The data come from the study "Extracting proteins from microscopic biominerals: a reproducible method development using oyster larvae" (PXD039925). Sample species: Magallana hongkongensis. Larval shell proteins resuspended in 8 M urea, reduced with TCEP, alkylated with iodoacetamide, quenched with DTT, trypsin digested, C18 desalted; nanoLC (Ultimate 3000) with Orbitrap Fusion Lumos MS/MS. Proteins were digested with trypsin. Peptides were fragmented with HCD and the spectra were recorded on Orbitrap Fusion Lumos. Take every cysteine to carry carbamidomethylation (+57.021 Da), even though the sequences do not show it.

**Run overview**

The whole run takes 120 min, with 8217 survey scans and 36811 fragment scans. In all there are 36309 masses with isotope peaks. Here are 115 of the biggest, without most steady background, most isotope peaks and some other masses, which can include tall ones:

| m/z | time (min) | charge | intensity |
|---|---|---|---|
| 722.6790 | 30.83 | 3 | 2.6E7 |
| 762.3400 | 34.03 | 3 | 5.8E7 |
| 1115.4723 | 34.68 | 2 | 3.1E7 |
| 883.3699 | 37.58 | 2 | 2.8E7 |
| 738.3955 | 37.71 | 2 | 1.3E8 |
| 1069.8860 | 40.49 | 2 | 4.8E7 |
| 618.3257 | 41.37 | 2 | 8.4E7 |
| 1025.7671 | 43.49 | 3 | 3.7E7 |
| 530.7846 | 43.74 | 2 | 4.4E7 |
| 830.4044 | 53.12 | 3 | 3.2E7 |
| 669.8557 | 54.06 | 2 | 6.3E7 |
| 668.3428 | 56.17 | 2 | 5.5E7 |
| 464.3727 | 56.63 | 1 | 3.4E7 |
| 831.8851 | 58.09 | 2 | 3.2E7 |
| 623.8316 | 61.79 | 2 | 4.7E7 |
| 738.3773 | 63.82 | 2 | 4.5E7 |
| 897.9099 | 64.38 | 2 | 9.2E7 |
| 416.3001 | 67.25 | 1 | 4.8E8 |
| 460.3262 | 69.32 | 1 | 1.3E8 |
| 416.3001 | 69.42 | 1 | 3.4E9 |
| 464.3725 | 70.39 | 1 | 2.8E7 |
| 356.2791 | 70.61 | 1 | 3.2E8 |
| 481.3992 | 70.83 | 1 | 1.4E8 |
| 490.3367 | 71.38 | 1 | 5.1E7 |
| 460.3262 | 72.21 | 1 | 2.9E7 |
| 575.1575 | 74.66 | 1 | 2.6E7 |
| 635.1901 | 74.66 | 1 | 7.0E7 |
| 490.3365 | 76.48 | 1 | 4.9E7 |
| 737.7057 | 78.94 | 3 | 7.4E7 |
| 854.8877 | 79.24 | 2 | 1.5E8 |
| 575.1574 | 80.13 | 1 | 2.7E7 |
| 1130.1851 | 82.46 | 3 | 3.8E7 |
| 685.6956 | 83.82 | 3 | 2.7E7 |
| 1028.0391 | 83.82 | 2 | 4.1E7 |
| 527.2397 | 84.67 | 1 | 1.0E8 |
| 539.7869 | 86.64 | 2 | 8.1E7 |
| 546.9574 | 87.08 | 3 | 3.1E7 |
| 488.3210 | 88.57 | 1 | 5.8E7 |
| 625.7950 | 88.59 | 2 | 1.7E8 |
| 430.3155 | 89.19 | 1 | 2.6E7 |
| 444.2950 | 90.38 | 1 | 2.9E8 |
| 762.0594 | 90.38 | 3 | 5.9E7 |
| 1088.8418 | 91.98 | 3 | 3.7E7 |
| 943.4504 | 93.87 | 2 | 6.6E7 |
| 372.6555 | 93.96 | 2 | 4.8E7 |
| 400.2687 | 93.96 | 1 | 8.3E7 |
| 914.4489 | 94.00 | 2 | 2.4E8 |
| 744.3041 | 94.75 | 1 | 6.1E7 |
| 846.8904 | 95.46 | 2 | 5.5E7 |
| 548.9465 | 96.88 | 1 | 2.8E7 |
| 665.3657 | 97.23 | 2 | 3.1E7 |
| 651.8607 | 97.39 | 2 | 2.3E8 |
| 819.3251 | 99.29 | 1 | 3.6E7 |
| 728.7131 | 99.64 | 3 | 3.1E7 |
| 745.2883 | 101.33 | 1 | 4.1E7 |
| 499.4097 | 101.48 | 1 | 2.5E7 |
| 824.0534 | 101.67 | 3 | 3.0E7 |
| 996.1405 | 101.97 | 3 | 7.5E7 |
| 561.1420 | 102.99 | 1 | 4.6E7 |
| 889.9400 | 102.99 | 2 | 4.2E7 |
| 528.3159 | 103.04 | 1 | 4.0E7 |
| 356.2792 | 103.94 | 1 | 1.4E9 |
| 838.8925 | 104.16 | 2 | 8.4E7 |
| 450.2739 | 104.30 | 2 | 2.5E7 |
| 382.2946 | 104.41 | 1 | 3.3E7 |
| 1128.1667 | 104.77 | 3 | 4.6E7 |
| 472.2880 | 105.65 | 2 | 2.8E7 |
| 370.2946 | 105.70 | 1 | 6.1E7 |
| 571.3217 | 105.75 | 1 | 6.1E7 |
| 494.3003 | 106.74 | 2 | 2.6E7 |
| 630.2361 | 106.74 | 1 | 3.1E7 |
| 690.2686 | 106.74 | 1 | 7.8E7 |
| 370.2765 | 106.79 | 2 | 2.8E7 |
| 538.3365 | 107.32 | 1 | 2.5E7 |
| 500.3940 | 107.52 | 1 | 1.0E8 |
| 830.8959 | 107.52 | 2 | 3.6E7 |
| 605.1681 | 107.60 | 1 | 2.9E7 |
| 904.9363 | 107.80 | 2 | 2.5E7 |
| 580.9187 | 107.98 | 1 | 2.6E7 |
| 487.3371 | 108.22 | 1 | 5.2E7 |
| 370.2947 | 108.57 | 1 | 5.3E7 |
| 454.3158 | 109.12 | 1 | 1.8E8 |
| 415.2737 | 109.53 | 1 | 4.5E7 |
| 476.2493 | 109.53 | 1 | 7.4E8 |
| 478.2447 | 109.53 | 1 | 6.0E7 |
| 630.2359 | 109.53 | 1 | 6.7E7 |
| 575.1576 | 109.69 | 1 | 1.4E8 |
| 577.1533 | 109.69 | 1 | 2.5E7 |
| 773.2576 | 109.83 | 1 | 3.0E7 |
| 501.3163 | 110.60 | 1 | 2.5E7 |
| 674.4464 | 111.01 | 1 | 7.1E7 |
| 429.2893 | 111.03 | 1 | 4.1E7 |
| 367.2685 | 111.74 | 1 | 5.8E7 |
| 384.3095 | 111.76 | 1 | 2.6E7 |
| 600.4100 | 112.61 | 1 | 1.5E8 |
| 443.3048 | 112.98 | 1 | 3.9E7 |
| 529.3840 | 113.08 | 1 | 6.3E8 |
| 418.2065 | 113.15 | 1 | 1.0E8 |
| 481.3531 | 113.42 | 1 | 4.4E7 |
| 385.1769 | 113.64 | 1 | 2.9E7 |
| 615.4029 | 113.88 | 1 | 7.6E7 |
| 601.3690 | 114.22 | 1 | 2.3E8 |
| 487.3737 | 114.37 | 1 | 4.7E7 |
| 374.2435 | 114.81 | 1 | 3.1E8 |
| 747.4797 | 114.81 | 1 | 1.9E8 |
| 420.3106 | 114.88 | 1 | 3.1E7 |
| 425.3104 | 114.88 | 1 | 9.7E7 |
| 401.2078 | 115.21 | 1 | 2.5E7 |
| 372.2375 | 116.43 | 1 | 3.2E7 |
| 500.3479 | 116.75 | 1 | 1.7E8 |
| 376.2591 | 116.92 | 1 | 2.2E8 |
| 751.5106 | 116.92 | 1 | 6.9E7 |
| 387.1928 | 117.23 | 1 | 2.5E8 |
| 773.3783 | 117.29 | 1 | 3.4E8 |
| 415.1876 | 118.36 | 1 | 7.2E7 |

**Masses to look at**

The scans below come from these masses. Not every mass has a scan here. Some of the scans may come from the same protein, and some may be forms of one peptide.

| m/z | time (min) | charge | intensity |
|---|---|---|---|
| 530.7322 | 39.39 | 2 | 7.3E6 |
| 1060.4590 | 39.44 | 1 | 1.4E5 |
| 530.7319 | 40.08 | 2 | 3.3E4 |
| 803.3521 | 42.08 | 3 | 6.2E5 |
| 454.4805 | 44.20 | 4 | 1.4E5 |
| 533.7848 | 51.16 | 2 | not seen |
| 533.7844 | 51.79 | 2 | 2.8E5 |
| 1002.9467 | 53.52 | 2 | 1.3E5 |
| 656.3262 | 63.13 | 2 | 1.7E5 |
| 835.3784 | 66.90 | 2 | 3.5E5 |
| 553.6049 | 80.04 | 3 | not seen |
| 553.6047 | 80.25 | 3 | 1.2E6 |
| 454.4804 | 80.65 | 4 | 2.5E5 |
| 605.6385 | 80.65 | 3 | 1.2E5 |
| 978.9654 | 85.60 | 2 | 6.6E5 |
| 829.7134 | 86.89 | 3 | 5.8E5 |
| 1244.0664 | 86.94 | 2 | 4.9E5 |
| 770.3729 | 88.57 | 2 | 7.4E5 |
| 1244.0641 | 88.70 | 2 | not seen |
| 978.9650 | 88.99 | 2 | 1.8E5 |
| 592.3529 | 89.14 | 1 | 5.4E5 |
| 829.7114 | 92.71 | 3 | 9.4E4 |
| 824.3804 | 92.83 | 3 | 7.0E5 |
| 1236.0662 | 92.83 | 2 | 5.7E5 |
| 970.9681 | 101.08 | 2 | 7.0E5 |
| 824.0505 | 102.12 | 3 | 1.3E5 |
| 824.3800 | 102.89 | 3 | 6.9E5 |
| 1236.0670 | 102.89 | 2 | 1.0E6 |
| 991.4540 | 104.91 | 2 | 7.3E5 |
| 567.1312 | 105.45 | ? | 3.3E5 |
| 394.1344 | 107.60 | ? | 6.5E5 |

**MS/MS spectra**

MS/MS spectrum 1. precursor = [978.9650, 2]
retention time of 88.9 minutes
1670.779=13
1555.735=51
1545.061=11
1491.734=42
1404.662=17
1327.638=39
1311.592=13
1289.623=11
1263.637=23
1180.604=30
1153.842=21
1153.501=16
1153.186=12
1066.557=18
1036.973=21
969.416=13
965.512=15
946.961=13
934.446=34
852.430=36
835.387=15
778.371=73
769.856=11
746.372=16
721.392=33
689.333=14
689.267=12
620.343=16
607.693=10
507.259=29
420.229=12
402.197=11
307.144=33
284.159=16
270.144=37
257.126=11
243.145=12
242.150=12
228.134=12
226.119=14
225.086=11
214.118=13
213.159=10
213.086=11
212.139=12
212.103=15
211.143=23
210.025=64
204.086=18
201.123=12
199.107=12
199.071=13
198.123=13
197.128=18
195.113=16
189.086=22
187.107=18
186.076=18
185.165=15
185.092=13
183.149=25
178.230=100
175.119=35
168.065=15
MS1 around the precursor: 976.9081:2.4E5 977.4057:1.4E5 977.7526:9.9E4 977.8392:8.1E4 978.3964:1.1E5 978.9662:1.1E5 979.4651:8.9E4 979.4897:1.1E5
Fragment ions:
307.144 y(2)
420.229 y(3)
507.259 y(4)
620.343 y(5)
721.392 y(6)
852.430 y(7)
965.512 y(8)
1066.557 y(9)
1180.604 y(10)
1327.638 y(11)
1555.735 y(13)
778.371 y(13)^2
835.387 y(14)^2
189.086 b(2)
402.197 b(4)
1263.637 y(11)-CH4SO
1491.734 y(13)-CH4SO
746.372 y(13)-CH4SO^2
769.856 y(13)-NH3^2
270.144 b(3)-H2O
946.961 precursor-CH4SO^2
Best match: TSVNPMM[Oxidation]NTLMTLSLCK [95%]

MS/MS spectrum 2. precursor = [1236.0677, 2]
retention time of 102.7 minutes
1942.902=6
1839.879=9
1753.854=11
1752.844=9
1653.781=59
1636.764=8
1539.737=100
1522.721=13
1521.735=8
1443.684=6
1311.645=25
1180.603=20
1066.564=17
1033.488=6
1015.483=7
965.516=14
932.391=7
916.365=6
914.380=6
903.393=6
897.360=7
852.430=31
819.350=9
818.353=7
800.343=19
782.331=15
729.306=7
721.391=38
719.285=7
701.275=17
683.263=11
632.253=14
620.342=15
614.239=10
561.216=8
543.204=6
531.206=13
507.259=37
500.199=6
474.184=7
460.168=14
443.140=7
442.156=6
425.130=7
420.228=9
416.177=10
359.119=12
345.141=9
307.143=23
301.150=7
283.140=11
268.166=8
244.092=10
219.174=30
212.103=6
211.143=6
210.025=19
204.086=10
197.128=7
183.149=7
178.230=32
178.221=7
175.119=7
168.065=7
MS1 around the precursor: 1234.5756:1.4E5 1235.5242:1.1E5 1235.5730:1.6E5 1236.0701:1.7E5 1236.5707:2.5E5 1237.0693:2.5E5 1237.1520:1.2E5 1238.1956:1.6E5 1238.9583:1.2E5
Against scan 1, the neutral mass is about 514.21 Da heavier. The peaks in common include scan 1's y(3), y(4), y(5), y(6), y(7), y(8), y(9) and y(10).
Fragment ions:
307.143 y(2)
420.228 y(3)
507.259 y(4)
620.342 y(5)
721.391 y(6)
852.430 y(7)
965.516 y(8)
1066.564 y(9)
1180.603 y(10)
1311.645 y(11)
1539.737 y(13)
1653.781 y(14)
1752.844 y(15)
1839.879 y(16)
301.150 b(3)
416.177 b(4)
531.206 b(5)
632.253 b(6)
719.285 b(7)
818.353 b(8)
932.391 b(9)
1521.735 y(13)-H2O
1522.721 y(13)-NH3
1636.764 y(14)-NH3
283.140 b(3)-H2O
614.239 b(6)-H2O
701.275 b(7)-H2O
800.343 b(8)-H2O
914.380 b(9)-H2O
212.103 internal NP
244.092 internal QD
345.141 internal TQD
359.119 internal QDN[Deamidated]
460.168 internal TQDN[Deamidated]
474.184 internal NPMM
1753.854 y(15) iso1
Best match: ATQDN[Deamidated]TSVNPMMNTLMTLSLCK [99%]

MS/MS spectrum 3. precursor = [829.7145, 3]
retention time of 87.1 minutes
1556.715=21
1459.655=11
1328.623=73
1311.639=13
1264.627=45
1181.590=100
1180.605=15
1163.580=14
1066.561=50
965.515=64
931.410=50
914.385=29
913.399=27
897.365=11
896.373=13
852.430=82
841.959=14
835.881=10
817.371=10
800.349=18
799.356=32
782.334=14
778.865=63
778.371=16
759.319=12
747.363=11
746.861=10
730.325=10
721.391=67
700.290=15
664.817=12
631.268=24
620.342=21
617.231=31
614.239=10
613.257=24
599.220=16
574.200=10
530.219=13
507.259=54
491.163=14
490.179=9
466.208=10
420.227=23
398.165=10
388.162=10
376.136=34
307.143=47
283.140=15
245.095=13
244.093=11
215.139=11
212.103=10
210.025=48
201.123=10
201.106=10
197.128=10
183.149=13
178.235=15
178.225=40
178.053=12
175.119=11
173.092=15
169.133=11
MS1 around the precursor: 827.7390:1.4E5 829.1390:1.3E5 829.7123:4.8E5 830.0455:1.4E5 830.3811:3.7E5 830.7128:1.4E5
Compared with scan 2, this peptide measures about 16.00 Da heavier. Shared peaks include that scan's y(2), y(3), y(4), y(5), y(6), y(7), y(8) and y(9).
Fragment ions:
307.143 y(2)
420.227 y(3)
507.259 y(4)
620.342 y(5)
721.391 y(6)
852.430 y(7)
965.515 y(8)
1066.561 y(9)
1181.590 y(10)
1328.623 y(11)
664.817 y(11)^2
1459.655 y(12)
1556.715 y(13)
778.865 y(13)^2
835.881 y(14)^2
173.092 b(2)
530.219 b(5)
631.268 b(6)
817.371 b(8)
931.410 b(9)
1163.580 y(10)-H2O
1264.627 y(11)-CH4SO
746.861 y(13)-CH4SO^2
283.140 b(3)-H2O
398.165 b(4)-H2O
613.257 b(6)-H2O
614.239 b(6)-NH3
700.290 b(7)-H2O
799.356 b(8)-H2O
800.349 b(8)-NH3
913.399 b(9)-H2O
914.385 b(9)-NH3
197.128 internal TL-H2O
201.123 internal LS
212.103 internal NP
215.139 internal TL
244.093 internal QD
376.136 internal PMM[Oxidation]
490.179 internal NPMM[Oxidation]
491.163 internal PMM[Oxidation]N[Deamidated]
747.363 y(13)-CH4SO^2 iso1
Best match: ATQDNTSVNPMM[Oxidation]N[Deamidated]TLMTLSLCK [98%]

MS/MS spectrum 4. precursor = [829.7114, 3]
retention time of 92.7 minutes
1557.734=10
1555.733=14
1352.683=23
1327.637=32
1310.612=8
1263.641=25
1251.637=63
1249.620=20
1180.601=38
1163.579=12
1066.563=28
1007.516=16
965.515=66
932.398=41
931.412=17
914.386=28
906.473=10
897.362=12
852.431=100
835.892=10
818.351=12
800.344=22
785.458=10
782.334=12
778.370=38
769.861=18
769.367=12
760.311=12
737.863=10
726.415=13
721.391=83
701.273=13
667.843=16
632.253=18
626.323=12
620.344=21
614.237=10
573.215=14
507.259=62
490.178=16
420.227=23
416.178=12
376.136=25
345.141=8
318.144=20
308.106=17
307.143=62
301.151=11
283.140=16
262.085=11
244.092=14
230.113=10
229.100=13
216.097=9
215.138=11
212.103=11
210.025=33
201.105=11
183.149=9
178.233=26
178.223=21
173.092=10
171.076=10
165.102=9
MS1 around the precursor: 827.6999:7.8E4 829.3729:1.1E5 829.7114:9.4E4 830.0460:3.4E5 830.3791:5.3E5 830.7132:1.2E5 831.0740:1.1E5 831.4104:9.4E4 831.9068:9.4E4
The same precursor as scan 3, but 6 min later. A modification may sit on another residue here, which would move the fragments between the two sites. The peaks in common include scan 3's y(2), y(3), y(4), y(5), y(6), y(7), y(8) and y(9).
Fragment ions:
307.143 y(2)
420.227 y(3)
507.259 y(4)
620.344 y(5)
721.391 y(6)
852.431 y(7)
965.515 y(8)
1066.563 y(9)
1180.601 y(10)
1327.637 y(11)
1555.733 y(13)
778.370 y(13)^2
173.092 b(2)
301.151 b(3)
416.178 b(4)
632.253 b(6)
818.351 b(8)
932.398 b(9)
1163.579 y(10)-NH3
1263.641 y(11)-CH4SO
1310.612 y(11)-NH3
769.367 y(13)-H2O^2
769.861 y(13)-NH3^2
283.140 b(3)-H2O
614.237 b(6)-H2O
701.273 b(7)-H2O
800.344 b(8)-H2O
914.386 b(9)-H2O
201.105 internal PM-CO
212.103 internal NP
215.138 internal TL
216.097 internal NT
229.100 internal PM
230.113 internal TQ
244.092 internal QD
262.085 internal M[Oxidation]N
345.141 internal TQD
376.136 internal PMM[Oxidation]
490.178 internal NPMM[Oxidation]
Best match: ATQDN[Deamidated]TSVNPMM[Oxidation]NTLMTLSLCK [95%]

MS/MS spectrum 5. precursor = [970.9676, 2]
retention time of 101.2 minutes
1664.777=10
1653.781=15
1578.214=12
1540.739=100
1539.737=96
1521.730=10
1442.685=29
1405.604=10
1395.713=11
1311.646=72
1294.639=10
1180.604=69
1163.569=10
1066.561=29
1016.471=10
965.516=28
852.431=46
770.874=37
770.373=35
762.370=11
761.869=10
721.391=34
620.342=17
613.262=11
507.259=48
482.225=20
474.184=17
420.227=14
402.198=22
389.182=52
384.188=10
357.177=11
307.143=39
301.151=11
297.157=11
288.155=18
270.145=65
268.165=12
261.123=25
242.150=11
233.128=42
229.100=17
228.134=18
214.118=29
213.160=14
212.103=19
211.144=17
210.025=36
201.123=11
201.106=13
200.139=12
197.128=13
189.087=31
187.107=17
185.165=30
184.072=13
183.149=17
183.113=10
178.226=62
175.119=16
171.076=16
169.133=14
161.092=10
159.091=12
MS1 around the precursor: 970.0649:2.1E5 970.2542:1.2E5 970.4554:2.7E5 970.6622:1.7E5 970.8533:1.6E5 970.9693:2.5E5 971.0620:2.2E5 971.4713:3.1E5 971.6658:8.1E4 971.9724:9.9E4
Relative to scan 1, the neutral mass is about 15.99 Da lighter. The peaks in common include that scan's y(3), y(4), y(5), y(6), y(7), y(8), y(9) and y(10). Moved by the same mass, divided by the ion's charge: scan 1's y(11) to 1311.646, y(13) to 1539.737, y(13)^2 to 770.373.
Fragment ions:
307.143 y(2)
420.227 y(3)
507.259 y(4)
620.342 y(5)
721.391 y(6)
852.431 y(7)
965.516 y(8)
1066.561 y(9)
1180.604 y(10)
1311.646 y(11)
1442.685 y(12)
1539.737 y(13)
770.373 y(13)^2
1653.781 y(14)
189.087 b(2)
288.155 b(3)
402.198 b(4)
1163.569 y(10)-NH3
171.076 b(2)-H2O
270.145 b(3)-H2O
384.188 b(4)-H2O
482.225 b(5)-NH3
613.262 b(6)-NH3
161.092 a(2)
183.113 internal LS-H2O
187.107 internal SV
201.106 internal PM-CO
201.123 internal LS
212.103 internal NP
214.118 internal VN
229.100 internal PM
301.151 internal SVN
474.184 internal NPMM
770.874 y(13)^2 iso1
1540.739 y(13) iso1
Best match: TSVNPMMNTLMTLSLCK [99%]

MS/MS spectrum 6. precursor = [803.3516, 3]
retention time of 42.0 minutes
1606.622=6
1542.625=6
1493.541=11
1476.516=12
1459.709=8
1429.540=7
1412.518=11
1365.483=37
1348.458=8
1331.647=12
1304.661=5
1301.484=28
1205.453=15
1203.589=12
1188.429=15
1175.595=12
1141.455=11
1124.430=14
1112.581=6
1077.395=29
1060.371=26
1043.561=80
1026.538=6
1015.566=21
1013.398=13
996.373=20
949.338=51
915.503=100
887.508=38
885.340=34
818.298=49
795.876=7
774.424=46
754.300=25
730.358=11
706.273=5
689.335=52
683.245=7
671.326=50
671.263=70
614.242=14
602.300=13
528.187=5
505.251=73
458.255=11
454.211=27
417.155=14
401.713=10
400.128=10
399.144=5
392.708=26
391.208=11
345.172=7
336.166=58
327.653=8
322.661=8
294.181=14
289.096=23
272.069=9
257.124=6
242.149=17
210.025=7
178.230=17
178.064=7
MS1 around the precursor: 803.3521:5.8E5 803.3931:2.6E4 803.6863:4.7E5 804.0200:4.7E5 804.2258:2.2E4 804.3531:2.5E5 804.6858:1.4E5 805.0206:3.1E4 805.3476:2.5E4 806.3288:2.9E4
Fragment ions:
294.181 y(2)
454.211 y(3)
614.242 y(4)
671.263 y(5)
818.298 y(6)
949.338 y(7)
1077.395 y(8)
1205.453 y(9)
1365.483 y(10)
683.245 y(10)^2
1493.541 y(11)
1606.622 y(12)
391.208 b(3)
505.251 b(4)
602.300 b(5)
689.335 b(6)
345.172 b(6)^2
401.713 b(7)^2
915.503 b(8)
458.255 b(8)^2
1043.561 b(9)
1203.589 b(10)
1331.647 b(11)
1459.709 b(12)
730.358 b(12)^2
795.876 b(13)^2
754.300 y(6)-CH4SO
885.340 y(7)-CH4SO
1013.398 y(8)-CH4SO
1060.371 y(8)-NH3
1141.455 y(9)-CH4SO
1188.429 y(9)-NH3
1301.484 y(10)-CH4SO
1348.458 y(10)-NH3
1429.540 y(11)-CH4SO
1476.516 y(11)-NH3
1542.625 y(12)-CH4SO
671.326 b(6)-H2O
336.166 b(6)-H2O^2
392.708 b(7)-H2O^2
1026.538 b(9)-NH3
887.508 a(8)
1015.566 a(9)
1175.595 a(10)
242.149 internal LQ
257.124 internal QQ
289.096 internal QC
417.155 internal QCQ
Best match: RYANPSLLQCQQMM[Oxidation]GCCFK [99%]

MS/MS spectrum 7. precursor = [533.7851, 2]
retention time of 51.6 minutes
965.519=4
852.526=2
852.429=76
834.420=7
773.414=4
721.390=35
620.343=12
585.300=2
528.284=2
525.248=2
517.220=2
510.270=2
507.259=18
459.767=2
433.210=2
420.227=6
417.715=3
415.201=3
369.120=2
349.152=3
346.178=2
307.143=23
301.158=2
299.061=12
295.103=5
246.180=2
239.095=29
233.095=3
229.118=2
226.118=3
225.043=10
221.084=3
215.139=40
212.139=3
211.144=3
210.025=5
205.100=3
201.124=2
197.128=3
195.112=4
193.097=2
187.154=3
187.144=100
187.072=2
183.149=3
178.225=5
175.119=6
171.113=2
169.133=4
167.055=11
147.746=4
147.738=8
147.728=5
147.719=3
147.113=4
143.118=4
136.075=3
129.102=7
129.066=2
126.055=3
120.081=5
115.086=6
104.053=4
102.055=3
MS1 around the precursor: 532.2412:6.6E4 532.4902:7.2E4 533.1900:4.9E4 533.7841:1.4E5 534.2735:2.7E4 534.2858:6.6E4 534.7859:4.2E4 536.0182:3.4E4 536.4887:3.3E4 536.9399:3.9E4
Against scan 5, this peptide measures about 874.36 Da lighter. The peaks in common include scan 5's y(2), y(3), y(4), y(5), y(6), y(7) and y(8).
Fragment ions:
147.113 y(1)
307.143 y(2)
420.227 y(3)
507.259 y(4)
620.343 y(5)
721.390 y(6)
852.429 y(7)
965.519 y(8)
215.139 b(2)
346.178 b(3)
129.102 y(1)-H2O
834.420 y(7)-H2O
417.715 y(7)-H2O^2
197.128 b(2)-H2O
187.144 a(2)
201.124 internal LS
205.100 internal MT-CO
233.095 internal MT
433.210 internal MTLS
104.053 imm(M)
Best match: TLMTLSLCK [99%]

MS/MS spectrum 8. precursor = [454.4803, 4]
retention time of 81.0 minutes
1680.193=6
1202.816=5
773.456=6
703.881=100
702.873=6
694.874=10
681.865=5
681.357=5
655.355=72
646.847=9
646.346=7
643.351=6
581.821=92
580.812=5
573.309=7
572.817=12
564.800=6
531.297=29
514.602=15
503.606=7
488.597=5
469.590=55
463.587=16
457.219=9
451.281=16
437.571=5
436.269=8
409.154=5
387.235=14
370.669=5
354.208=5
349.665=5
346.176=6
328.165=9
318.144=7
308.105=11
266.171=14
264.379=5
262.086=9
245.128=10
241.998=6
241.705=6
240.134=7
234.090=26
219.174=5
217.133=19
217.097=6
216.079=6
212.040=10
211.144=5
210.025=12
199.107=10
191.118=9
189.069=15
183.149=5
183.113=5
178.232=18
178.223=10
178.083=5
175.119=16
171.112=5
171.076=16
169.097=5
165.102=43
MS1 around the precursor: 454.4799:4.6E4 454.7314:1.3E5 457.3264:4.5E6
Fragment ions:
175.119 y(1)
266.171 y(4)^2
773.456 y(6)
387.235 y(6)^2
451.281 y(7)^2
531.297 y(8)^2
581.821 y(9)^2
655.355 y(10)^2
703.881 y(11)^2
469.590 y(11)^3
308.105 b(2)
409.154 b(3)
643.351 y(5)-NH3
572.817 y(9)-H2O^2
573.309 y(9)-NH3^2
646.346 y(10)-H2O^2
646.847 y(10)-NH3^2
694.874 y(11)-H2O^2
171.112 internal TP-CO
199.107 internal TP
217.133 internal PF-CO
234.090 internal CT-CO
245.128 internal PF
262.086 internal CT
328.165 internal TPF-H2O
346.176 internal TPF
Best match: FCTPFTCKLESLRR [99%]

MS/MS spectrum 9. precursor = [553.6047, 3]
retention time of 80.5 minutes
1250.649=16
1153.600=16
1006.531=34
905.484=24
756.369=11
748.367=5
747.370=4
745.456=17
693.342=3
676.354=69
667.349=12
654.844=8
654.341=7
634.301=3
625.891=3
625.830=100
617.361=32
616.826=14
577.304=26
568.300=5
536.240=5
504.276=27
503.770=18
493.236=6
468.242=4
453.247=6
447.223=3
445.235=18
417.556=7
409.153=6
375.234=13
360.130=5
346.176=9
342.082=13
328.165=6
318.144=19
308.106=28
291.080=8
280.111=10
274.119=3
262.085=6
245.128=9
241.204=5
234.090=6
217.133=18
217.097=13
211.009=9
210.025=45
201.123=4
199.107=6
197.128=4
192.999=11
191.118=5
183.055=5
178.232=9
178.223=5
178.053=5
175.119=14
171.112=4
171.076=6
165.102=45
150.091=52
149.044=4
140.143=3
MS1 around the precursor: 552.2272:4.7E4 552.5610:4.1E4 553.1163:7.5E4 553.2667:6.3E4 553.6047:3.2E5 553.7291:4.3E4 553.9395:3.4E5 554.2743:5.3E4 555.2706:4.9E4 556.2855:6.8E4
Compared with scan 8, this peptide measures about 156.10 Da lighter. Recurring here: that scan's b(2), b(3) and y(1). Shifted by that mass, divided by the ion's charge: that scan's y(6) to 617.361 (y(5) here), y(8)^2 to 453.247 (y(7)^2 here), y(9)^2 to 503.770 (y(8)^2 here), y(10)^2 to 577.304 (y(9)^2 here), y(11)^2 to 625.830 (y(10)^2 here).
Fragment ions:
175.119 y(1)
375.234 y(3)
504.276 y(4)
617.361 y(5)
745.456 y(6)
905.484 y(7)
453.247 y(7)^2
1006.531 y(8)
503.770 y(8)^2
1153.600 y(9)
577.304 y(9)^2
1250.649 y(10)
625.830 y(10)^2
417.556 y(10)^3
676.354 y(11)^2
756.369 y(12)^2
308.106 b(2)
409.153 b(3)
568.300 y(9)-H2O^2
616.826 y(10)-H2O^2
667.349 y(11)-H2O^2
747.370 y(12)-H2O^2
280.111 a(2)
171.112 internal TP-CO
199.107 internal TP
201.123 internal SL
217.133 internal PF-CO
234.090 internal CT-CO
245.128 internal PF
262.085 internal CT
328.165 internal TPF-H2O
346.176 internal TPF
447.223 internal TPFT
634.301 internal PFTCK
Best match: FCTPFTCKLESLR [99%]

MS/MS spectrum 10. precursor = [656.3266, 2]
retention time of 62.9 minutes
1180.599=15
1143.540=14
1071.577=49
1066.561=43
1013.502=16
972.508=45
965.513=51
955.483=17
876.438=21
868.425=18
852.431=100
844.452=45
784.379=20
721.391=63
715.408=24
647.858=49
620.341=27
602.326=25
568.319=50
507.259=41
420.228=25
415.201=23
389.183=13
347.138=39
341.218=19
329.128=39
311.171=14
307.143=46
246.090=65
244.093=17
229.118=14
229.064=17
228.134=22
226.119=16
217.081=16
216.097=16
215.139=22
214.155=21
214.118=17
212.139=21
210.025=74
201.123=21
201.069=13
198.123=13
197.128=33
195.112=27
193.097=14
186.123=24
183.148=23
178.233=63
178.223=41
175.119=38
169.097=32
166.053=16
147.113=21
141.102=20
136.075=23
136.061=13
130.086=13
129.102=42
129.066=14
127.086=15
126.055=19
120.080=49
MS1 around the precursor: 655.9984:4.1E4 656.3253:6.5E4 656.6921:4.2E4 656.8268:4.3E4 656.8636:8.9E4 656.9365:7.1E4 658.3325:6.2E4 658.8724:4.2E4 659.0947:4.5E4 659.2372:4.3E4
Against scan 7, this peptide measures about 245.08 Da heavier. Recurring here: scan 7's y(1), y(2), y(3), y(4), y(5), y(6), y(7) and y(8).
Fragment ions:
147.113 y(1)
307.143 y(2)
420.228 y(3)
507.259 y(4)
620.341 y(5)
721.391 y(6)
852.431 y(7)
965.513 y(8)
1066.561 y(9)
1180.599 y(10)
246.090 b(2)
347.138 b(3)
129.102 y(1)-H2O
130.086 y(1)-NH3
602.326 y(5)-H2O
229.064 b(2)-NH3
329.128 b(3)-H2O
Best match: MNTLMTLSLCK [99%]

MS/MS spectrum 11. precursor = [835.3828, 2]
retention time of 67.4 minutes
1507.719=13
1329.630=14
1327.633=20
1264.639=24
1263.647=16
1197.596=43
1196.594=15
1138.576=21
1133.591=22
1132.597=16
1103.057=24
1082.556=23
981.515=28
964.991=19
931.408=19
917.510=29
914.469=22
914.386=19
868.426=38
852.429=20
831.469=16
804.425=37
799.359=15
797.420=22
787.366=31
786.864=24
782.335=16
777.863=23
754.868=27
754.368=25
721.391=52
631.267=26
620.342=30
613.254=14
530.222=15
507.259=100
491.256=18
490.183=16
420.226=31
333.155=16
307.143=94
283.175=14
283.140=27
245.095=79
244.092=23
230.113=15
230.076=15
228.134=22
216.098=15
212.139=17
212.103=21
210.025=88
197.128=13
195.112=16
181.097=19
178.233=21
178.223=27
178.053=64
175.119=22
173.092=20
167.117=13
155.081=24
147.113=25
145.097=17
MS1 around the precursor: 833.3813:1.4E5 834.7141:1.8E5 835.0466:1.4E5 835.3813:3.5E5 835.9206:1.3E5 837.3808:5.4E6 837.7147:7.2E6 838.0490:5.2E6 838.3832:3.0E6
Against scan 1, this peptide measures about 287.16 Da lighter. The peaks in common include that scan's y(2), y(3), y(4), y(5), y(6) and y(11).
Fragment ions:
147.113 y(1)
307.143 y(2)
420.226 y(3)
507.259 y(4)
620.342 y(5)
721.391 y(6)
868.426 y(7)
981.515 y(8)
491.256 y(8)^2
1082.556 y(9)
1196.594 y(10)
1327.633 y(11)
212.103 b(2)
804.425 y(7)-CH4SO
917.510 y(8)-CH4SO
1132.597 y(10)-CH4SO
1263.647 y(11)-CH4SO
1133.591 y(10)-CH4SO iso1
Best match: NPMMNTLM[Oxidation]TLSLCK [90%]

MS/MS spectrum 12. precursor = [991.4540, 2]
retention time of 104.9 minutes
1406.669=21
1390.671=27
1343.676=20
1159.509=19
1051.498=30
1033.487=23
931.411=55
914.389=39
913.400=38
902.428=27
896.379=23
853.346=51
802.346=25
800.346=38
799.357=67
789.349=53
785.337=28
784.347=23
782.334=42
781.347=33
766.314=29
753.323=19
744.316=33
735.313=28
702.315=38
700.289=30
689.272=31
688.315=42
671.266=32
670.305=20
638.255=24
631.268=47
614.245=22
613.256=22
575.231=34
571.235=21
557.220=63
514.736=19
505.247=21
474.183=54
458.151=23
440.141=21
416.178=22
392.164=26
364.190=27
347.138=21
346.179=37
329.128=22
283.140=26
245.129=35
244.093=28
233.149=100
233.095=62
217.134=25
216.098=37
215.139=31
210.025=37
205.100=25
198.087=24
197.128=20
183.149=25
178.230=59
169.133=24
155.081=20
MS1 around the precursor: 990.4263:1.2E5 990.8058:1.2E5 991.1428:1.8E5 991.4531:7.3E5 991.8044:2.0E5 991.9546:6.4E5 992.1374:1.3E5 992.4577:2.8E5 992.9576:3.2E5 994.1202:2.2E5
Compared with scan 3, the neutral mass is about 505.23 Da lighter. Shared peaks include that scan's b(6) and b(9). Moved by the same mass: scan 3's y(13) to 1051.498 (y(9) here).
Fragment ions:
233.149 y(2)
364.190 y(3)
1051.498 y(9)
416.178 b(4)
631.268 b(6)
931.411 b(9)
1159.509 b(11)
215.139 y(2)-H2O
346.179 y(3)-H2O
1033.487 y(9)-H2O
155.081 b(2)-H2O
283.140 b(3)-H2O
613.256 b(6)-H2O
614.245 b(6)-NH3
700.289 b(7)-H2O
799.357 b(8)-H2O
800.346 b(8)-NH3
913.400 b(9)-H2O
914.389 b(9)-NH3
329.128 internal MNT-H2O
347.138 internal MNT
474.183 internal NPMM
575.231 internal PMMNT
688.315 internal PMMNTL
Best match: ATQDNTSVNPMMNTLMTL [90%]

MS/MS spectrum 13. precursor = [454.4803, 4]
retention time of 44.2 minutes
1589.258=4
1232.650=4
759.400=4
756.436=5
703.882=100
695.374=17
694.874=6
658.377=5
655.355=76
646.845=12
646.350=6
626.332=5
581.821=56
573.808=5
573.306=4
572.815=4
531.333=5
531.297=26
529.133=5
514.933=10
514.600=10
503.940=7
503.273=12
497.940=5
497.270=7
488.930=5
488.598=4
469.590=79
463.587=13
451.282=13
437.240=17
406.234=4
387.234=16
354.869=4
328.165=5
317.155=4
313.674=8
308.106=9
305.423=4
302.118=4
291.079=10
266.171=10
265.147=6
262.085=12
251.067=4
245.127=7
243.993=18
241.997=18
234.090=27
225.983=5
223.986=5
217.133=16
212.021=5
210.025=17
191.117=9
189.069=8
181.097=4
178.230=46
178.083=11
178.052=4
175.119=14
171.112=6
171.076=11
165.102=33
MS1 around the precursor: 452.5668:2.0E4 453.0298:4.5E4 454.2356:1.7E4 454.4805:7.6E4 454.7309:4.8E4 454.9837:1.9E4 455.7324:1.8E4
The same precursor as scan 8, but 37 min earlier. Recurring here: scan 8's y(4)^2, y(6)^2, y(7)^2, y(8)^2, y(9)^2, y(10)^2, y(11)^2 and y(11)^3.
Fragment ions:
175.119 y(1)
531.333 y(4)
266.171 y(4)^2
387.234 y(6)^2
451.282 y(7)^2
531.297 y(8)^2
581.821 y(9)^2
655.355 y(10)^2
437.240 y(10)^3
703.882 y(11)^2
469.590 y(11)^3
503.273 y(12)^3
308.106 b(2)
756.436 y(6)-NH3
572.815 y(9)-H2O^2
573.306 y(9)-NH3^2
646.350 y(10)-H2O^2
646.845 y(10)-NH3^2
694.874 y(11)-H2O^2
695.374 y(11)-NH3^2
217.133 internal PF-CO
234.090 internal CT-CO
245.127 internal PF
262.085 internal CT
573.808 y(9)-NH3^2 iso1
Best match: FCTPFTCKLESLRR [99%]

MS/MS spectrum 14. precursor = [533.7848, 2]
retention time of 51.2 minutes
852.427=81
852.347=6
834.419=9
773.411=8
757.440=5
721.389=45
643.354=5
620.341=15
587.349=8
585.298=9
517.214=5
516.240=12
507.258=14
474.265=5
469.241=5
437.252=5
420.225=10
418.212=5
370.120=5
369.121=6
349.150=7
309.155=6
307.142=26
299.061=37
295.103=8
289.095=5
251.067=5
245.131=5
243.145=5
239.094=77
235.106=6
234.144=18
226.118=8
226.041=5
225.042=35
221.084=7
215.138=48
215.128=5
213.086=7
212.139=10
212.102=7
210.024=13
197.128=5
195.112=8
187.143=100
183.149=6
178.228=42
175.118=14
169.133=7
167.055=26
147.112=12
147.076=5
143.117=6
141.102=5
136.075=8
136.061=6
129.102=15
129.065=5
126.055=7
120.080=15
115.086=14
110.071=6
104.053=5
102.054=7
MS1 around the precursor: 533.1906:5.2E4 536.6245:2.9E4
The same precursor as scan 7 and at about the same time. Recurring here: scan 7's b(2), y(1), y(2), y(3), y(4), y(5), y(6) and y(7).
Fragment ions:
147.112 y(1)
307.142 y(2)
420.225 y(3)
507.258 y(4)
620.341 y(5)
721.389 y(6)
852.427 y(7)
215.138 b(2)
129.102 y(1)-H2O
834.419 y(7)-H2O
197.128 b(2)-H2O
187.143 a(2)
245.131 internal LM
104.053 imm(M)
Best match: TLMTLSLCK [99%]

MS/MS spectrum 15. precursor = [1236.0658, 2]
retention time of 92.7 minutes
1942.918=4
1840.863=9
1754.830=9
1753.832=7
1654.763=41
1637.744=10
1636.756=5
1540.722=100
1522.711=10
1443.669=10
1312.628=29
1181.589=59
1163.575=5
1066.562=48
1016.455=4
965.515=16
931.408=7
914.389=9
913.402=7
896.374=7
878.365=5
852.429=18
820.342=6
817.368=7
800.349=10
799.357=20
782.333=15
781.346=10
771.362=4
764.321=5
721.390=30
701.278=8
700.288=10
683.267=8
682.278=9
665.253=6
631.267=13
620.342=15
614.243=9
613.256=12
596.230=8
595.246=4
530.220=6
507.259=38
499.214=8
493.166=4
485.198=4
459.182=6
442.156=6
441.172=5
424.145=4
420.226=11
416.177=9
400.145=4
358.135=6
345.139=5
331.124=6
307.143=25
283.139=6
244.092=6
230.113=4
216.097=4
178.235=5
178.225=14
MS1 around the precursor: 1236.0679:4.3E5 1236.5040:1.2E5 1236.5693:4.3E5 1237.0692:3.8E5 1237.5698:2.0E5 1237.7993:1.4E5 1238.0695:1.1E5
Same precursor as scan 2, but 10 min earlier. A modification may sit on another residue here, which would move the fragments between the two sites. Shared peaks include that scan's y(2), y(3), y(4), y(5), y(6), y(7), y(8) and y(9).
Fragment ions:
307.143 y(2)
420.226 y(3)
507.259 y(4)
620.342 y(5)
721.390 y(6)
852.429 y(7)
965.515 y(8)
1066.562 y(9)
1181.589 y(10)
1312.628 y(11)
1443.669 y(12)
1540.722 y(13)
1654.763 y(14)
1753.832 y(15)
1840.863 y(16)
416.177 b(4)
530.220 b(5)
631.267 b(6)
817.368 b(8)
931.408 b(9)
1163.575 y(10)-H2O
1522.711 y(13)-H2O
1636.756 y(14)-H2O
1637.744 y(14)-NH3
283.139 b(3)-H2O
613.256 b(6)-H2O
614.243 b(6)-NH3
700.288 b(7)-H2O
701.278 b(7)-NH3
799.357 b(8)-H2O
913.402 b(9)-H2O
914.389 b(9)-NH3
216.097 internal NT
230.113 internal TQ
244.092 internal QD
331.124 internal DNT
345.139 internal TQD
358.135 internal QDN
459.182 internal TQDN
1754.830 y(15) iso1
Best match: ATQDNTSVNPMMN[Deamidated]TLMTLSLCK [99%]

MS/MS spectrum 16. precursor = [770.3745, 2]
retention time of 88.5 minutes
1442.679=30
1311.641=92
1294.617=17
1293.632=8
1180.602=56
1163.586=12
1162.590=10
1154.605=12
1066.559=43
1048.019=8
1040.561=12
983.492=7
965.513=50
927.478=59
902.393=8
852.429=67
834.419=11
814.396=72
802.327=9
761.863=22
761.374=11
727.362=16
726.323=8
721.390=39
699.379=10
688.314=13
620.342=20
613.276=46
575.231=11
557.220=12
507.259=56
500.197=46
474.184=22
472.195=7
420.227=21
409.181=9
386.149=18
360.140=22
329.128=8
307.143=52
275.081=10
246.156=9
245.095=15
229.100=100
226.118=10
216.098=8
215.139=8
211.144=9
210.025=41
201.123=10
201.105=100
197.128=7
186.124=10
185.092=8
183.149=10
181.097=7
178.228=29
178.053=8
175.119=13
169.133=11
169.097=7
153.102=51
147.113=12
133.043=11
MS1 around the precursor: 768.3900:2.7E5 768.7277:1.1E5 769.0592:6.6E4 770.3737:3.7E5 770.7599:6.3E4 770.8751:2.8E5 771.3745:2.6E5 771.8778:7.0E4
Compared with scan 10, the neutral mass is about 228.10 Da heavier. Recurring here: that scan's y(3), y(4), y(5), y(6), y(7), y(8), y(9) and y(10). Shifted by that mass: that scan's b(2) to 474.184 (b(4) here), b(3) to 575.231 (b(5) here).
Fragment ions:
147.113 y(1)
307.143 y(2)
420.227 y(3)
507.259 y(4)
620.342 y(5)
721.390 y(6)
852.429 y(7)
965.513 y(8)
1066.559 y(9)
1180.602 y(10)
1311.641 y(11)
1442.679 y(12)
229.100 b(2)
360.140 b(3)
474.184 b(4)
575.231 b(5)
688.314 b(6)
834.419 y(7)-H2O
1162.590 y(10)-H2O
1163.586 y(10)-NH3
1293.632 y(11)-H2O
1294.617 y(11)-NH3
557.220 b(5)-H2O
802.327 b(7)-NH3
902.393 b(8)-H2O
201.105 a(2)
761.374 precursor-H2O^2
761.863 precursor-NH3^2
197.128 internal TL-H2O
201.123 internal LS
215.139 internal TL
216.098 internal NT
133.043 imm(C(cam))
Best match: PMMNTLMTLSLCK [99%]

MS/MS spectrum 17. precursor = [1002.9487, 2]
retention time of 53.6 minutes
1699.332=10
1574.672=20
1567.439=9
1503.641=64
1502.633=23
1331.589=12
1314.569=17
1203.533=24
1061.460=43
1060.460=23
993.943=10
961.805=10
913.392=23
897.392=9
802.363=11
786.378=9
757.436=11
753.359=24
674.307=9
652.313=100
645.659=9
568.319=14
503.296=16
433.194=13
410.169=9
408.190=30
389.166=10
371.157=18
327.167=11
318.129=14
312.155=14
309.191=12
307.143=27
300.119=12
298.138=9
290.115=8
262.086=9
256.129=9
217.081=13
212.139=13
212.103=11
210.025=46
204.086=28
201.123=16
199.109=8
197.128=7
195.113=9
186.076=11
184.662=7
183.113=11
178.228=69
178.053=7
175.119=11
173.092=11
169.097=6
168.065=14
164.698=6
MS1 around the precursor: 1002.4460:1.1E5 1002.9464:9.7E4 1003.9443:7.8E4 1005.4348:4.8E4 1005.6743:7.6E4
Fragment ions:
307.143 y(2)
408.190 y(3)
652.313 y(5)
753.359 y(6)
913.392 y(7)
1060.460 y(8)
201.123 b(2)
290.115 y(2)-NH3
183.113 b(2)-H2O
298.138 b(3)-H2O
993.943 precursor-NH3^2
1061.460 y(8) iso1
Best match: ISDTAGDQRFCTPFTCK via the M+1 peak [90%]

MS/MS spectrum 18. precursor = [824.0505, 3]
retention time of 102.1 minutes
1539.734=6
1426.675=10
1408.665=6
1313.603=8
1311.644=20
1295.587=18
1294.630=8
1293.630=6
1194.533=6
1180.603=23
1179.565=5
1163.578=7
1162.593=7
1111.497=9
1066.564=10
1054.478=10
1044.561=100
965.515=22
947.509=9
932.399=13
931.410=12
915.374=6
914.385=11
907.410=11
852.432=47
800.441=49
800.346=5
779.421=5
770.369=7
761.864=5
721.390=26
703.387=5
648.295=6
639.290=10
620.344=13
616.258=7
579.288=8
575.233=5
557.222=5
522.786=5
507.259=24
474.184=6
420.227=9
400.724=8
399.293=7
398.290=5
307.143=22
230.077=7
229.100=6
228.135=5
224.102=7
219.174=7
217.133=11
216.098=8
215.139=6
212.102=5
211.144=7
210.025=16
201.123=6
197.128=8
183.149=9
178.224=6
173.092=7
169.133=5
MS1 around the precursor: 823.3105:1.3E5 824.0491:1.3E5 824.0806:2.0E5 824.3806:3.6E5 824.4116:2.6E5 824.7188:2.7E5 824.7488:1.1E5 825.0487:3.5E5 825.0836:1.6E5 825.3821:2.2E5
Relative to scan 15, the neutral mass is about 0.99 Da lighter. Recurring here: that scan's y(2), y(3), y(4), y(5), y(6), y(7), y(8) and y(9). Shifted by that mass: scan 15's y(10) to 1180.603, y(11) to 1311.644, y(13) to 1539.734.
Fragment ions:
307.143 y(2)
420.227 y(3)
507.259 y(4)
620.344 y(5)
721.390 y(6)
852.432 y(7)
965.515 y(8)
1066.564 y(9)
1180.603 y(10)
1311.644 y(11)
1539.734 y(13)
770.369 y(13)^2
173.092 b(2)
931.410 b(9)
703.387 y(6)-H2O
947.509 y(8)-H2O
1162.593 y(10)-H2O
1163.578 y(10)-NH3
1293.630 y(11)-H2O
1294.630 y(11)-NH3
761.864 y(13)-NH3^2
800.346 b(8)-NH3
914.385 b(9)-NH3
197.128 internal TL-H2O
201.123 internal LS
212.102 internal NP
215.139 internal TL
216.098 internal NT
229.100 internal PM
230.077 internal DN
474.184 internal NPMM
575.233 internal PMMNT
Best match: ATQDNTSVNPMMNTLMTLSLCK [99%]

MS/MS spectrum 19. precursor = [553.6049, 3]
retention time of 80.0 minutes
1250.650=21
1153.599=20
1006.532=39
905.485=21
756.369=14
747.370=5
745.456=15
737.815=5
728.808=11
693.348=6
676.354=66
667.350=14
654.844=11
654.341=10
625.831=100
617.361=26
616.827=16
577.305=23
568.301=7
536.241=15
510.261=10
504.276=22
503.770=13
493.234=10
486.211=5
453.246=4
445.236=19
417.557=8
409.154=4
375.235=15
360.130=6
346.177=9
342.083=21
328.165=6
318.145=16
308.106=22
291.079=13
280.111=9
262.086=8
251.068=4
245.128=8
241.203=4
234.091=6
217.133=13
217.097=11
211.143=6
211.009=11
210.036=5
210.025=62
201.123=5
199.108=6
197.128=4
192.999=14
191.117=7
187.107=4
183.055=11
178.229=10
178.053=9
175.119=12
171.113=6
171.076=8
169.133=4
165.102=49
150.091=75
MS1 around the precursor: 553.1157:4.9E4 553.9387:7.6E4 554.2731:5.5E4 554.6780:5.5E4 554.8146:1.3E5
The same precursor as scan 9 and at about the same time. The peaks in common include that scan's y(8)^2, y(9), y(9)^2, y(10), y(10)^2, y(10)^3, y(11)^2 and y(12)^2.
Fragment ions:
175.119 y(1)
375.235 y(3)
504.276 y(4)
617.361 y(5)
745.456 y(6)
905.485 y(7)
453.246 y(7)^2
1006.532 y(8)
503.770 y(8)^2
1153.599 y(9)
577.305 y(9)^2
1250.650 y(10)
625.831 y(10)^2
417.557 y(10)^3
676.354 y(11)^2
756.369 y(12)^2
308.106 b(2)
409.154 b(3)
568.301 y(9)-H2O^2
616.827 y(10)-H2O^2
667.350 y(11)-H2O^2
747.370 y(12)-H2O^2
280.111 a(2)
171.113 internal TP-CO
199.108 internal TP
201.123 internal SL
217.133 internal PF-CO
234.091 internal CT-CO
245.128 internal PF
262.086 internal CT
328.165 internal TPF-H2O
346.177 internal TPF
Best match: FCTPFTCKLESLR [99%]

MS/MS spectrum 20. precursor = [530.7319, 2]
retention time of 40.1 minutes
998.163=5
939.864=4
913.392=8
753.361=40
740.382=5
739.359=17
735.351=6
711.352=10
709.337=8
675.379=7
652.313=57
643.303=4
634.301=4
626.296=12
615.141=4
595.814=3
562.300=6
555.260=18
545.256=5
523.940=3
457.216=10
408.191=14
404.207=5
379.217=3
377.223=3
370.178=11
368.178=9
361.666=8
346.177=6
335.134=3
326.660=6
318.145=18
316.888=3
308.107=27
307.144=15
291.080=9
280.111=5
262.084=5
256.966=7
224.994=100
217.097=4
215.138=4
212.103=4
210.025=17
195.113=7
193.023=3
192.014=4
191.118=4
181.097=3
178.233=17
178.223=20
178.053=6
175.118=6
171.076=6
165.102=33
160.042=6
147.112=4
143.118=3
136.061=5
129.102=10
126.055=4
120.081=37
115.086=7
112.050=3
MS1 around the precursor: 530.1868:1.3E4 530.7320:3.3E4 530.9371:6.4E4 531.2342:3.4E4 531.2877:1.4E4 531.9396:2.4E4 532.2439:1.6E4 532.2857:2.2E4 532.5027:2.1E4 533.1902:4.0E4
Against scan 9, the neutral mass is about 598.34 Da lighter. Recurring here: that scan's b(2). Moved by the same mass: scan 9's y(6) to 147.112 (y(1) here), y(7) to 307.144 (y(2) here), y(8) to 408.191 (y(3) here), y(9) to 555.260 (y(4) here), y(10) to 652.313 (y(5) here).
Fragment ions:
147.112 y(1)
307.144 y(2)
408.191 y(3)
555.260 y(4)
652.313 y(5)
326.660 y(5)^2
753.361 y(6)
913.392 y(7)
308.107 b(2)
129.102 y(1)-H2O
634.301 y(5)-H2O
318.145 y(5)-NH3^2
735.351 y(6)-H2O
368.178 y(6)-H2O^2
280.111 a(2)
346.177 internal TPF
120.081 imm(F)
Best match: FCTPFTCK [99%]

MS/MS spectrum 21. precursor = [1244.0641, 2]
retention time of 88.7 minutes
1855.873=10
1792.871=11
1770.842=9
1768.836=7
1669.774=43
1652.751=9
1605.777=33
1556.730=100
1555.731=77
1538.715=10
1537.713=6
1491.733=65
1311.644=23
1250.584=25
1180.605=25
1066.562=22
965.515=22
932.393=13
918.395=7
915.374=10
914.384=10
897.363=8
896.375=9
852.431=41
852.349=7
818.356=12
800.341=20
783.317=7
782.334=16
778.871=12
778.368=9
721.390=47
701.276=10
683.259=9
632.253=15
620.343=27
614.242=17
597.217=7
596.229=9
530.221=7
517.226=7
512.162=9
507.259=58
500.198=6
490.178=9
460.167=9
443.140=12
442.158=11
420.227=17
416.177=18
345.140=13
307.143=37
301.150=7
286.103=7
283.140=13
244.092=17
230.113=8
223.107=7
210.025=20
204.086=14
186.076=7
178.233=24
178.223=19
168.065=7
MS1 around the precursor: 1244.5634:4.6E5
The same neutral mass as scan 4, at another charge, but 4 min earlier. A modification may sit on another residue here, which would move the fragments between the two sites. Shared peaks include scan 4's y(5), y(6), y(7), y(8), y(9), y(10), y(13) and y(13)^2.
Fragment ions:
307.143 y(2)
420.227 y(3)
507.259 y(4)
620.343 y(5)
721.390 y(6)
852.431 y(7)
965.515 y(8)
1066.562 y(9)
1180.605 y(10)
1311.644 y(11)
1555.731 y(13)
778.368 y(13)^2
1669.774 y(14)
1768.836 y(15)
1855.873 y(16)
301.150 b(3)
416.177 b(4)
632.253 b(6)
818.356 b(8)
932.393 b(9)
1491.733 y(13)-CH4SO
1537.713 y(13)-H2O
1538.715 y(13)-NH3
1605.777 y(14)-CH4SO
1652.751 y(14)-NH3
283.140 b(3)-H2O
614.242 b(6)-H2O
701.276 b(7)-H2O
800.341 b(8)-H2O
914.384 b(9)-H2O
915.374 b(9)-NH3
230.113 internal TQ
244.092 internal QD
345.140 internal TQD
460.167 internal TQDN[Deamidated]
490.178 internal NPM[Oxidation]M
778.871 y(13)^2 iso1
1556.730 y(13) iso1
Best match: ATQDN[Deamidated]TSVNPM[Oxidation]MNTLMTLSLCK [65%] / ATQDN[Deamidated]TSVNPMM[Oxidation]NTLMTLSLCK [5%]

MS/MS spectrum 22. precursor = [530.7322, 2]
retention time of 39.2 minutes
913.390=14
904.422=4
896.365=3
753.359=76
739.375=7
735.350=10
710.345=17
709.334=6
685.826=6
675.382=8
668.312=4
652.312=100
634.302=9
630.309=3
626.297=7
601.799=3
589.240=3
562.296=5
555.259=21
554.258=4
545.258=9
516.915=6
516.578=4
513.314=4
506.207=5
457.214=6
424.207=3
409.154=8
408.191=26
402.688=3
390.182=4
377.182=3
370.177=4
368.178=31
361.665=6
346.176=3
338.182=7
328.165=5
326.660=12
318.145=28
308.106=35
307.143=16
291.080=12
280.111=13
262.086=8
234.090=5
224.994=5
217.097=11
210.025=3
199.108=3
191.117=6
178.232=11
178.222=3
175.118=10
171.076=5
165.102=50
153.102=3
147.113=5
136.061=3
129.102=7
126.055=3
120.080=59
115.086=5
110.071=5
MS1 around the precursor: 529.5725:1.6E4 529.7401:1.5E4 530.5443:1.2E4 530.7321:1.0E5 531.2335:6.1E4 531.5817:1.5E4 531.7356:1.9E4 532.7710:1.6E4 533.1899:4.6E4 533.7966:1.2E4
The same precursor as scan 20. The peaks in common include scan 20's y(1), y(2), y(3), y(4), y(5), y(5)^2, y(6) and y(7).
Fragment ions:
147.113 y(1)
307.143 y(2)
408.191 y(3)
555.259 y(4)
652.312 y(5)
326.660 y(5)^2
753.359 y(6)
377.182 y(6)^2
913.390 y(7)
308.106 b(2)
409.154 b(3)
506.207 b(4)
129.102 y(1)-H2O
390.182 y(3)-H2O
634.302 y(5)-H2O
318.145 y(5)-NH3^2
735.350 y(6)-H2O
368.178 y(6)-H2O^2
896.365 y(7)-NH3
280.111 a(2)
199.108 internal TP
234.090 internal CT-CO
262.086 internal CT
328.165 internal TPF-H2O
346.176 internal TPF
120.080 imm(F)
Best match: FCTPFTCK [99%]

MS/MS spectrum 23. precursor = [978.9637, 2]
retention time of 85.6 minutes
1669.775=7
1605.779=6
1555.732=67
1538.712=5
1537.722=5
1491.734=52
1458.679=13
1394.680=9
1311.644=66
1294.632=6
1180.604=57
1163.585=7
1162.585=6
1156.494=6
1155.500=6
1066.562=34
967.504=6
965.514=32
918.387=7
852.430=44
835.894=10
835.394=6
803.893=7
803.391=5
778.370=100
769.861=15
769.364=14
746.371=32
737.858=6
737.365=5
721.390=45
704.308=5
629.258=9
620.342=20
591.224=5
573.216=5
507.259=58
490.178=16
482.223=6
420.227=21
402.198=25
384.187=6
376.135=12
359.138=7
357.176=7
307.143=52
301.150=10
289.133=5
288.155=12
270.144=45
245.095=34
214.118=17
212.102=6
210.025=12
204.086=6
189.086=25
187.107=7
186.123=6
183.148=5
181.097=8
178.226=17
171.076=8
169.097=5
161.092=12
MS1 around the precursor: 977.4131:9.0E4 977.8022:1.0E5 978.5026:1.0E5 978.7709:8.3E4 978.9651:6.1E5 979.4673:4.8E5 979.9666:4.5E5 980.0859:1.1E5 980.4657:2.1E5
The same precursor as scan 1, but 3 min earlier. A modification may sit on another residue here, which would move the fragments between the two sites. Recurring here: scan 1's y(6), y(7), y(8), y(9), y(10), y(13), y(13)^2 and y(14)^2.
Fragment ions:
307.143 y(2)
420.227 y(3)
507.259 y(4)
620.342 y(5)
721.390 y(6)
852.430 y(7)
965.514 y(8)
1066.562 y(9)
1180.604 y(10)
1311.644 y(11)
1458.679 y(12)
1555.732 y(13)
778.370 y(13)^2
1669.775 y(14)
835.394 y(14)^2
189.086 b(2)
288.155 b(3)
402.198 b(4)
289.133 y(2)-H2O
1162.585 y(10)-H2O
1163.585 y(10)-NH3
1394.680 y(12)-CH4SO
1491.734 y(13)-CH4SO
1538.712 y(13)-NH3
746.371 y(13)-CH4SO^2
769.364 y(13)-H2O^2
769.861 y(13)-NH3^2
1605.779 y(14)-CH4SO
803.391 y(14)-CH4SO^2
171.076 b(2)-H2O
270.144 b(3)-H2O
384.187 b(4)-H2O
482.223 b(5)-NH3
629.258 b(6)-NH3
161.092 a(2)
169.097 internal SV-H2O
186.123 internal VN-CO
187.107 internal SV
212.102 internal NP
214.118 internal VN
245.095 internal PM[Oxidation]
301.150 internal SVN
359.138 internal NPM[Oxidation]
376.135 internal PM[Oxidation]M
490.178 internal NPM[Oxidation]M
591.224 internal PM[Oxidation]MNT
704.308 internal PM[Oxidation]MNTL
803.893 y(14)-CH4SO^2 iso1
835.894 y(14)^2 iso1
Best match: TSVNPM[Oxidation]MNTLMTLSLCK [98%]

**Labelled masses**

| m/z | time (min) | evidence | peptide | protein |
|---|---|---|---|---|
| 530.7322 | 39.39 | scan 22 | FCTPFTCK | Clip domain-containing protein (A0A8W8L2E2) |
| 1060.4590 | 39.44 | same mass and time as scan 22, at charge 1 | FCTPFTCK | Clip domain-containing protein (A0A8W8L2E2) |
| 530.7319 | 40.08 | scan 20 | FCTPFTCK | Clip domain-containing protein (A0A8W8L2E2) |
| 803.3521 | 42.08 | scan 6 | RYANPSLLQCQQMM[Oxidation]GCCFK | Clip domain-containing protein (A0A8W8L2E2) |
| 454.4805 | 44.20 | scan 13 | FCTPFTCKLESLRR | Clip domain-containing protein (A0A8W8L2E2) |
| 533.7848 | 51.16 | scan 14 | TLMTLSLCK | Clip domain-containing protein (A0A8W8L2E2) |
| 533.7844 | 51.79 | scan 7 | TLMTLSLCK | Clip domain-containing protein (A0A8W8L2E2) |
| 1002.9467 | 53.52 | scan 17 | ISDTAGDQRFCTPFTCK via the M+1 peak | Clip domain-containing protein (A0A8W8L2E2) |
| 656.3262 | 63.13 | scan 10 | MNTLMTLSLCK | Clip domain-containing protein (A0A8W8L2E2) |
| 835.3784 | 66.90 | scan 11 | NPMMNTLM[Oxidation]TLSLCK | Clip domain-containing protein (A0A8W8L2E2) |
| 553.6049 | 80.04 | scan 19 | FCTPFTCKLESLR | Clip domain-containing protein (A0A8W8L2E2) |
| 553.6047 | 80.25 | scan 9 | FCTPFTCKLESLR | Clip domain-containing protein (A0A8W8L2E2) |
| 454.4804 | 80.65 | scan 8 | FCTPFTCKLESLRR | Clip domain-containing protein (A0A8W8L2E2) |
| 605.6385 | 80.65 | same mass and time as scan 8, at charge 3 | FCTPFTCKLESLRR | Clip domain-containing protein (A0A8W8L2E2) |
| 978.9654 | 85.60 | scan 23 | TSVNPM[Oxidation]MNTLMTLSLCK | Clip domain-containing protein (A0A8W8L2E2) |
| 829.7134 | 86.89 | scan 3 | ATQDNTSVNPMM[Oxidation]N[Deamidated]TLMTLSLCK | Clip domain-containing protein (A0A8W8L2E2) |
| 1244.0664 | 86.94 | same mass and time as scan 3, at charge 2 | ATQDNTSVNPMM[Oxidation]N[Deamidated]TLMTLSLCK | Clip domain-containing protein (A0A8W8L2E2) |
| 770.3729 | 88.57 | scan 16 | PMMNTLMTLSLCK | Clip domain-containing protein (A0A8W8L2E2) |
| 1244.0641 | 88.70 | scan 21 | ATQDN[Deamidated]TSVNPM[Oxidation]MNTLMTLSLCK (uncertain) | Clip domain-containing protein (A0A8W8L2E2), if the peptide is right |
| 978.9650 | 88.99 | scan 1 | TSVNPMM[Oxidation]NTLMTLSLCK | Clip domain-containing protein (A0A8W8L2E2) |
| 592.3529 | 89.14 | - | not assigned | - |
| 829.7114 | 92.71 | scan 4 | ATQDN[Deamidated]TSVNPMM[Oxidation]NTLMTLSLCK | Clip domain-containing protein (A0A8W8L2E2) |
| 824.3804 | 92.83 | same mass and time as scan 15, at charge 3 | ATQDNTSVNPMMN[Deamidated]TLMTLSLCK | Clip domain-containing protein (A0A8W8L2E2) |
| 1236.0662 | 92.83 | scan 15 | ATQDNTSVNPMMN[Deamidated]TLMTLSLCK | Clip domain-containing protein (A0A8W8L2E2) |
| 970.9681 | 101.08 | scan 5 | TSVNPMMNTLMTLSLCK | Clip domain-containing protein (A0A8W8L2E2) |
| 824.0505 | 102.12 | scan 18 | ATQDNTSVNPMMNTLMTLSLCK | Clip domain-containing protein (A0A8W8L2E2) |
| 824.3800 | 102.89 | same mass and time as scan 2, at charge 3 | ATQDN[Deamidated]TSVNPMMNTLMTLSLCK | Clip domain-containing protein (A0A8W8L2E2) |
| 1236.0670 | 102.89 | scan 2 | ATQDN[Deamidated]TSVNPMMNTLMTLSLCK | Clip domain-containing protein (A0A8W8L2E2) |
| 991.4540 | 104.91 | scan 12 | ATQDNTSVNPMMNTLMTL | Clip domain-containing protein (A0A8W8L2E2) |
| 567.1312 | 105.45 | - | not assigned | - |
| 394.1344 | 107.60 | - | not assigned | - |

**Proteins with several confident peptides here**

- Scans 1, 2, 3, 4, 5, 6, 7, 8, 9, 10, 11, 12, 13, 14, 15, 16, 17, 18, 19, 20, 22 and 23: 12 peptides of Clip domain-containing protein (A0A8W8L2E2, Magallana gigas). These scans cover residues 90-152 of its 166 residues. Scan 21 may belong here too.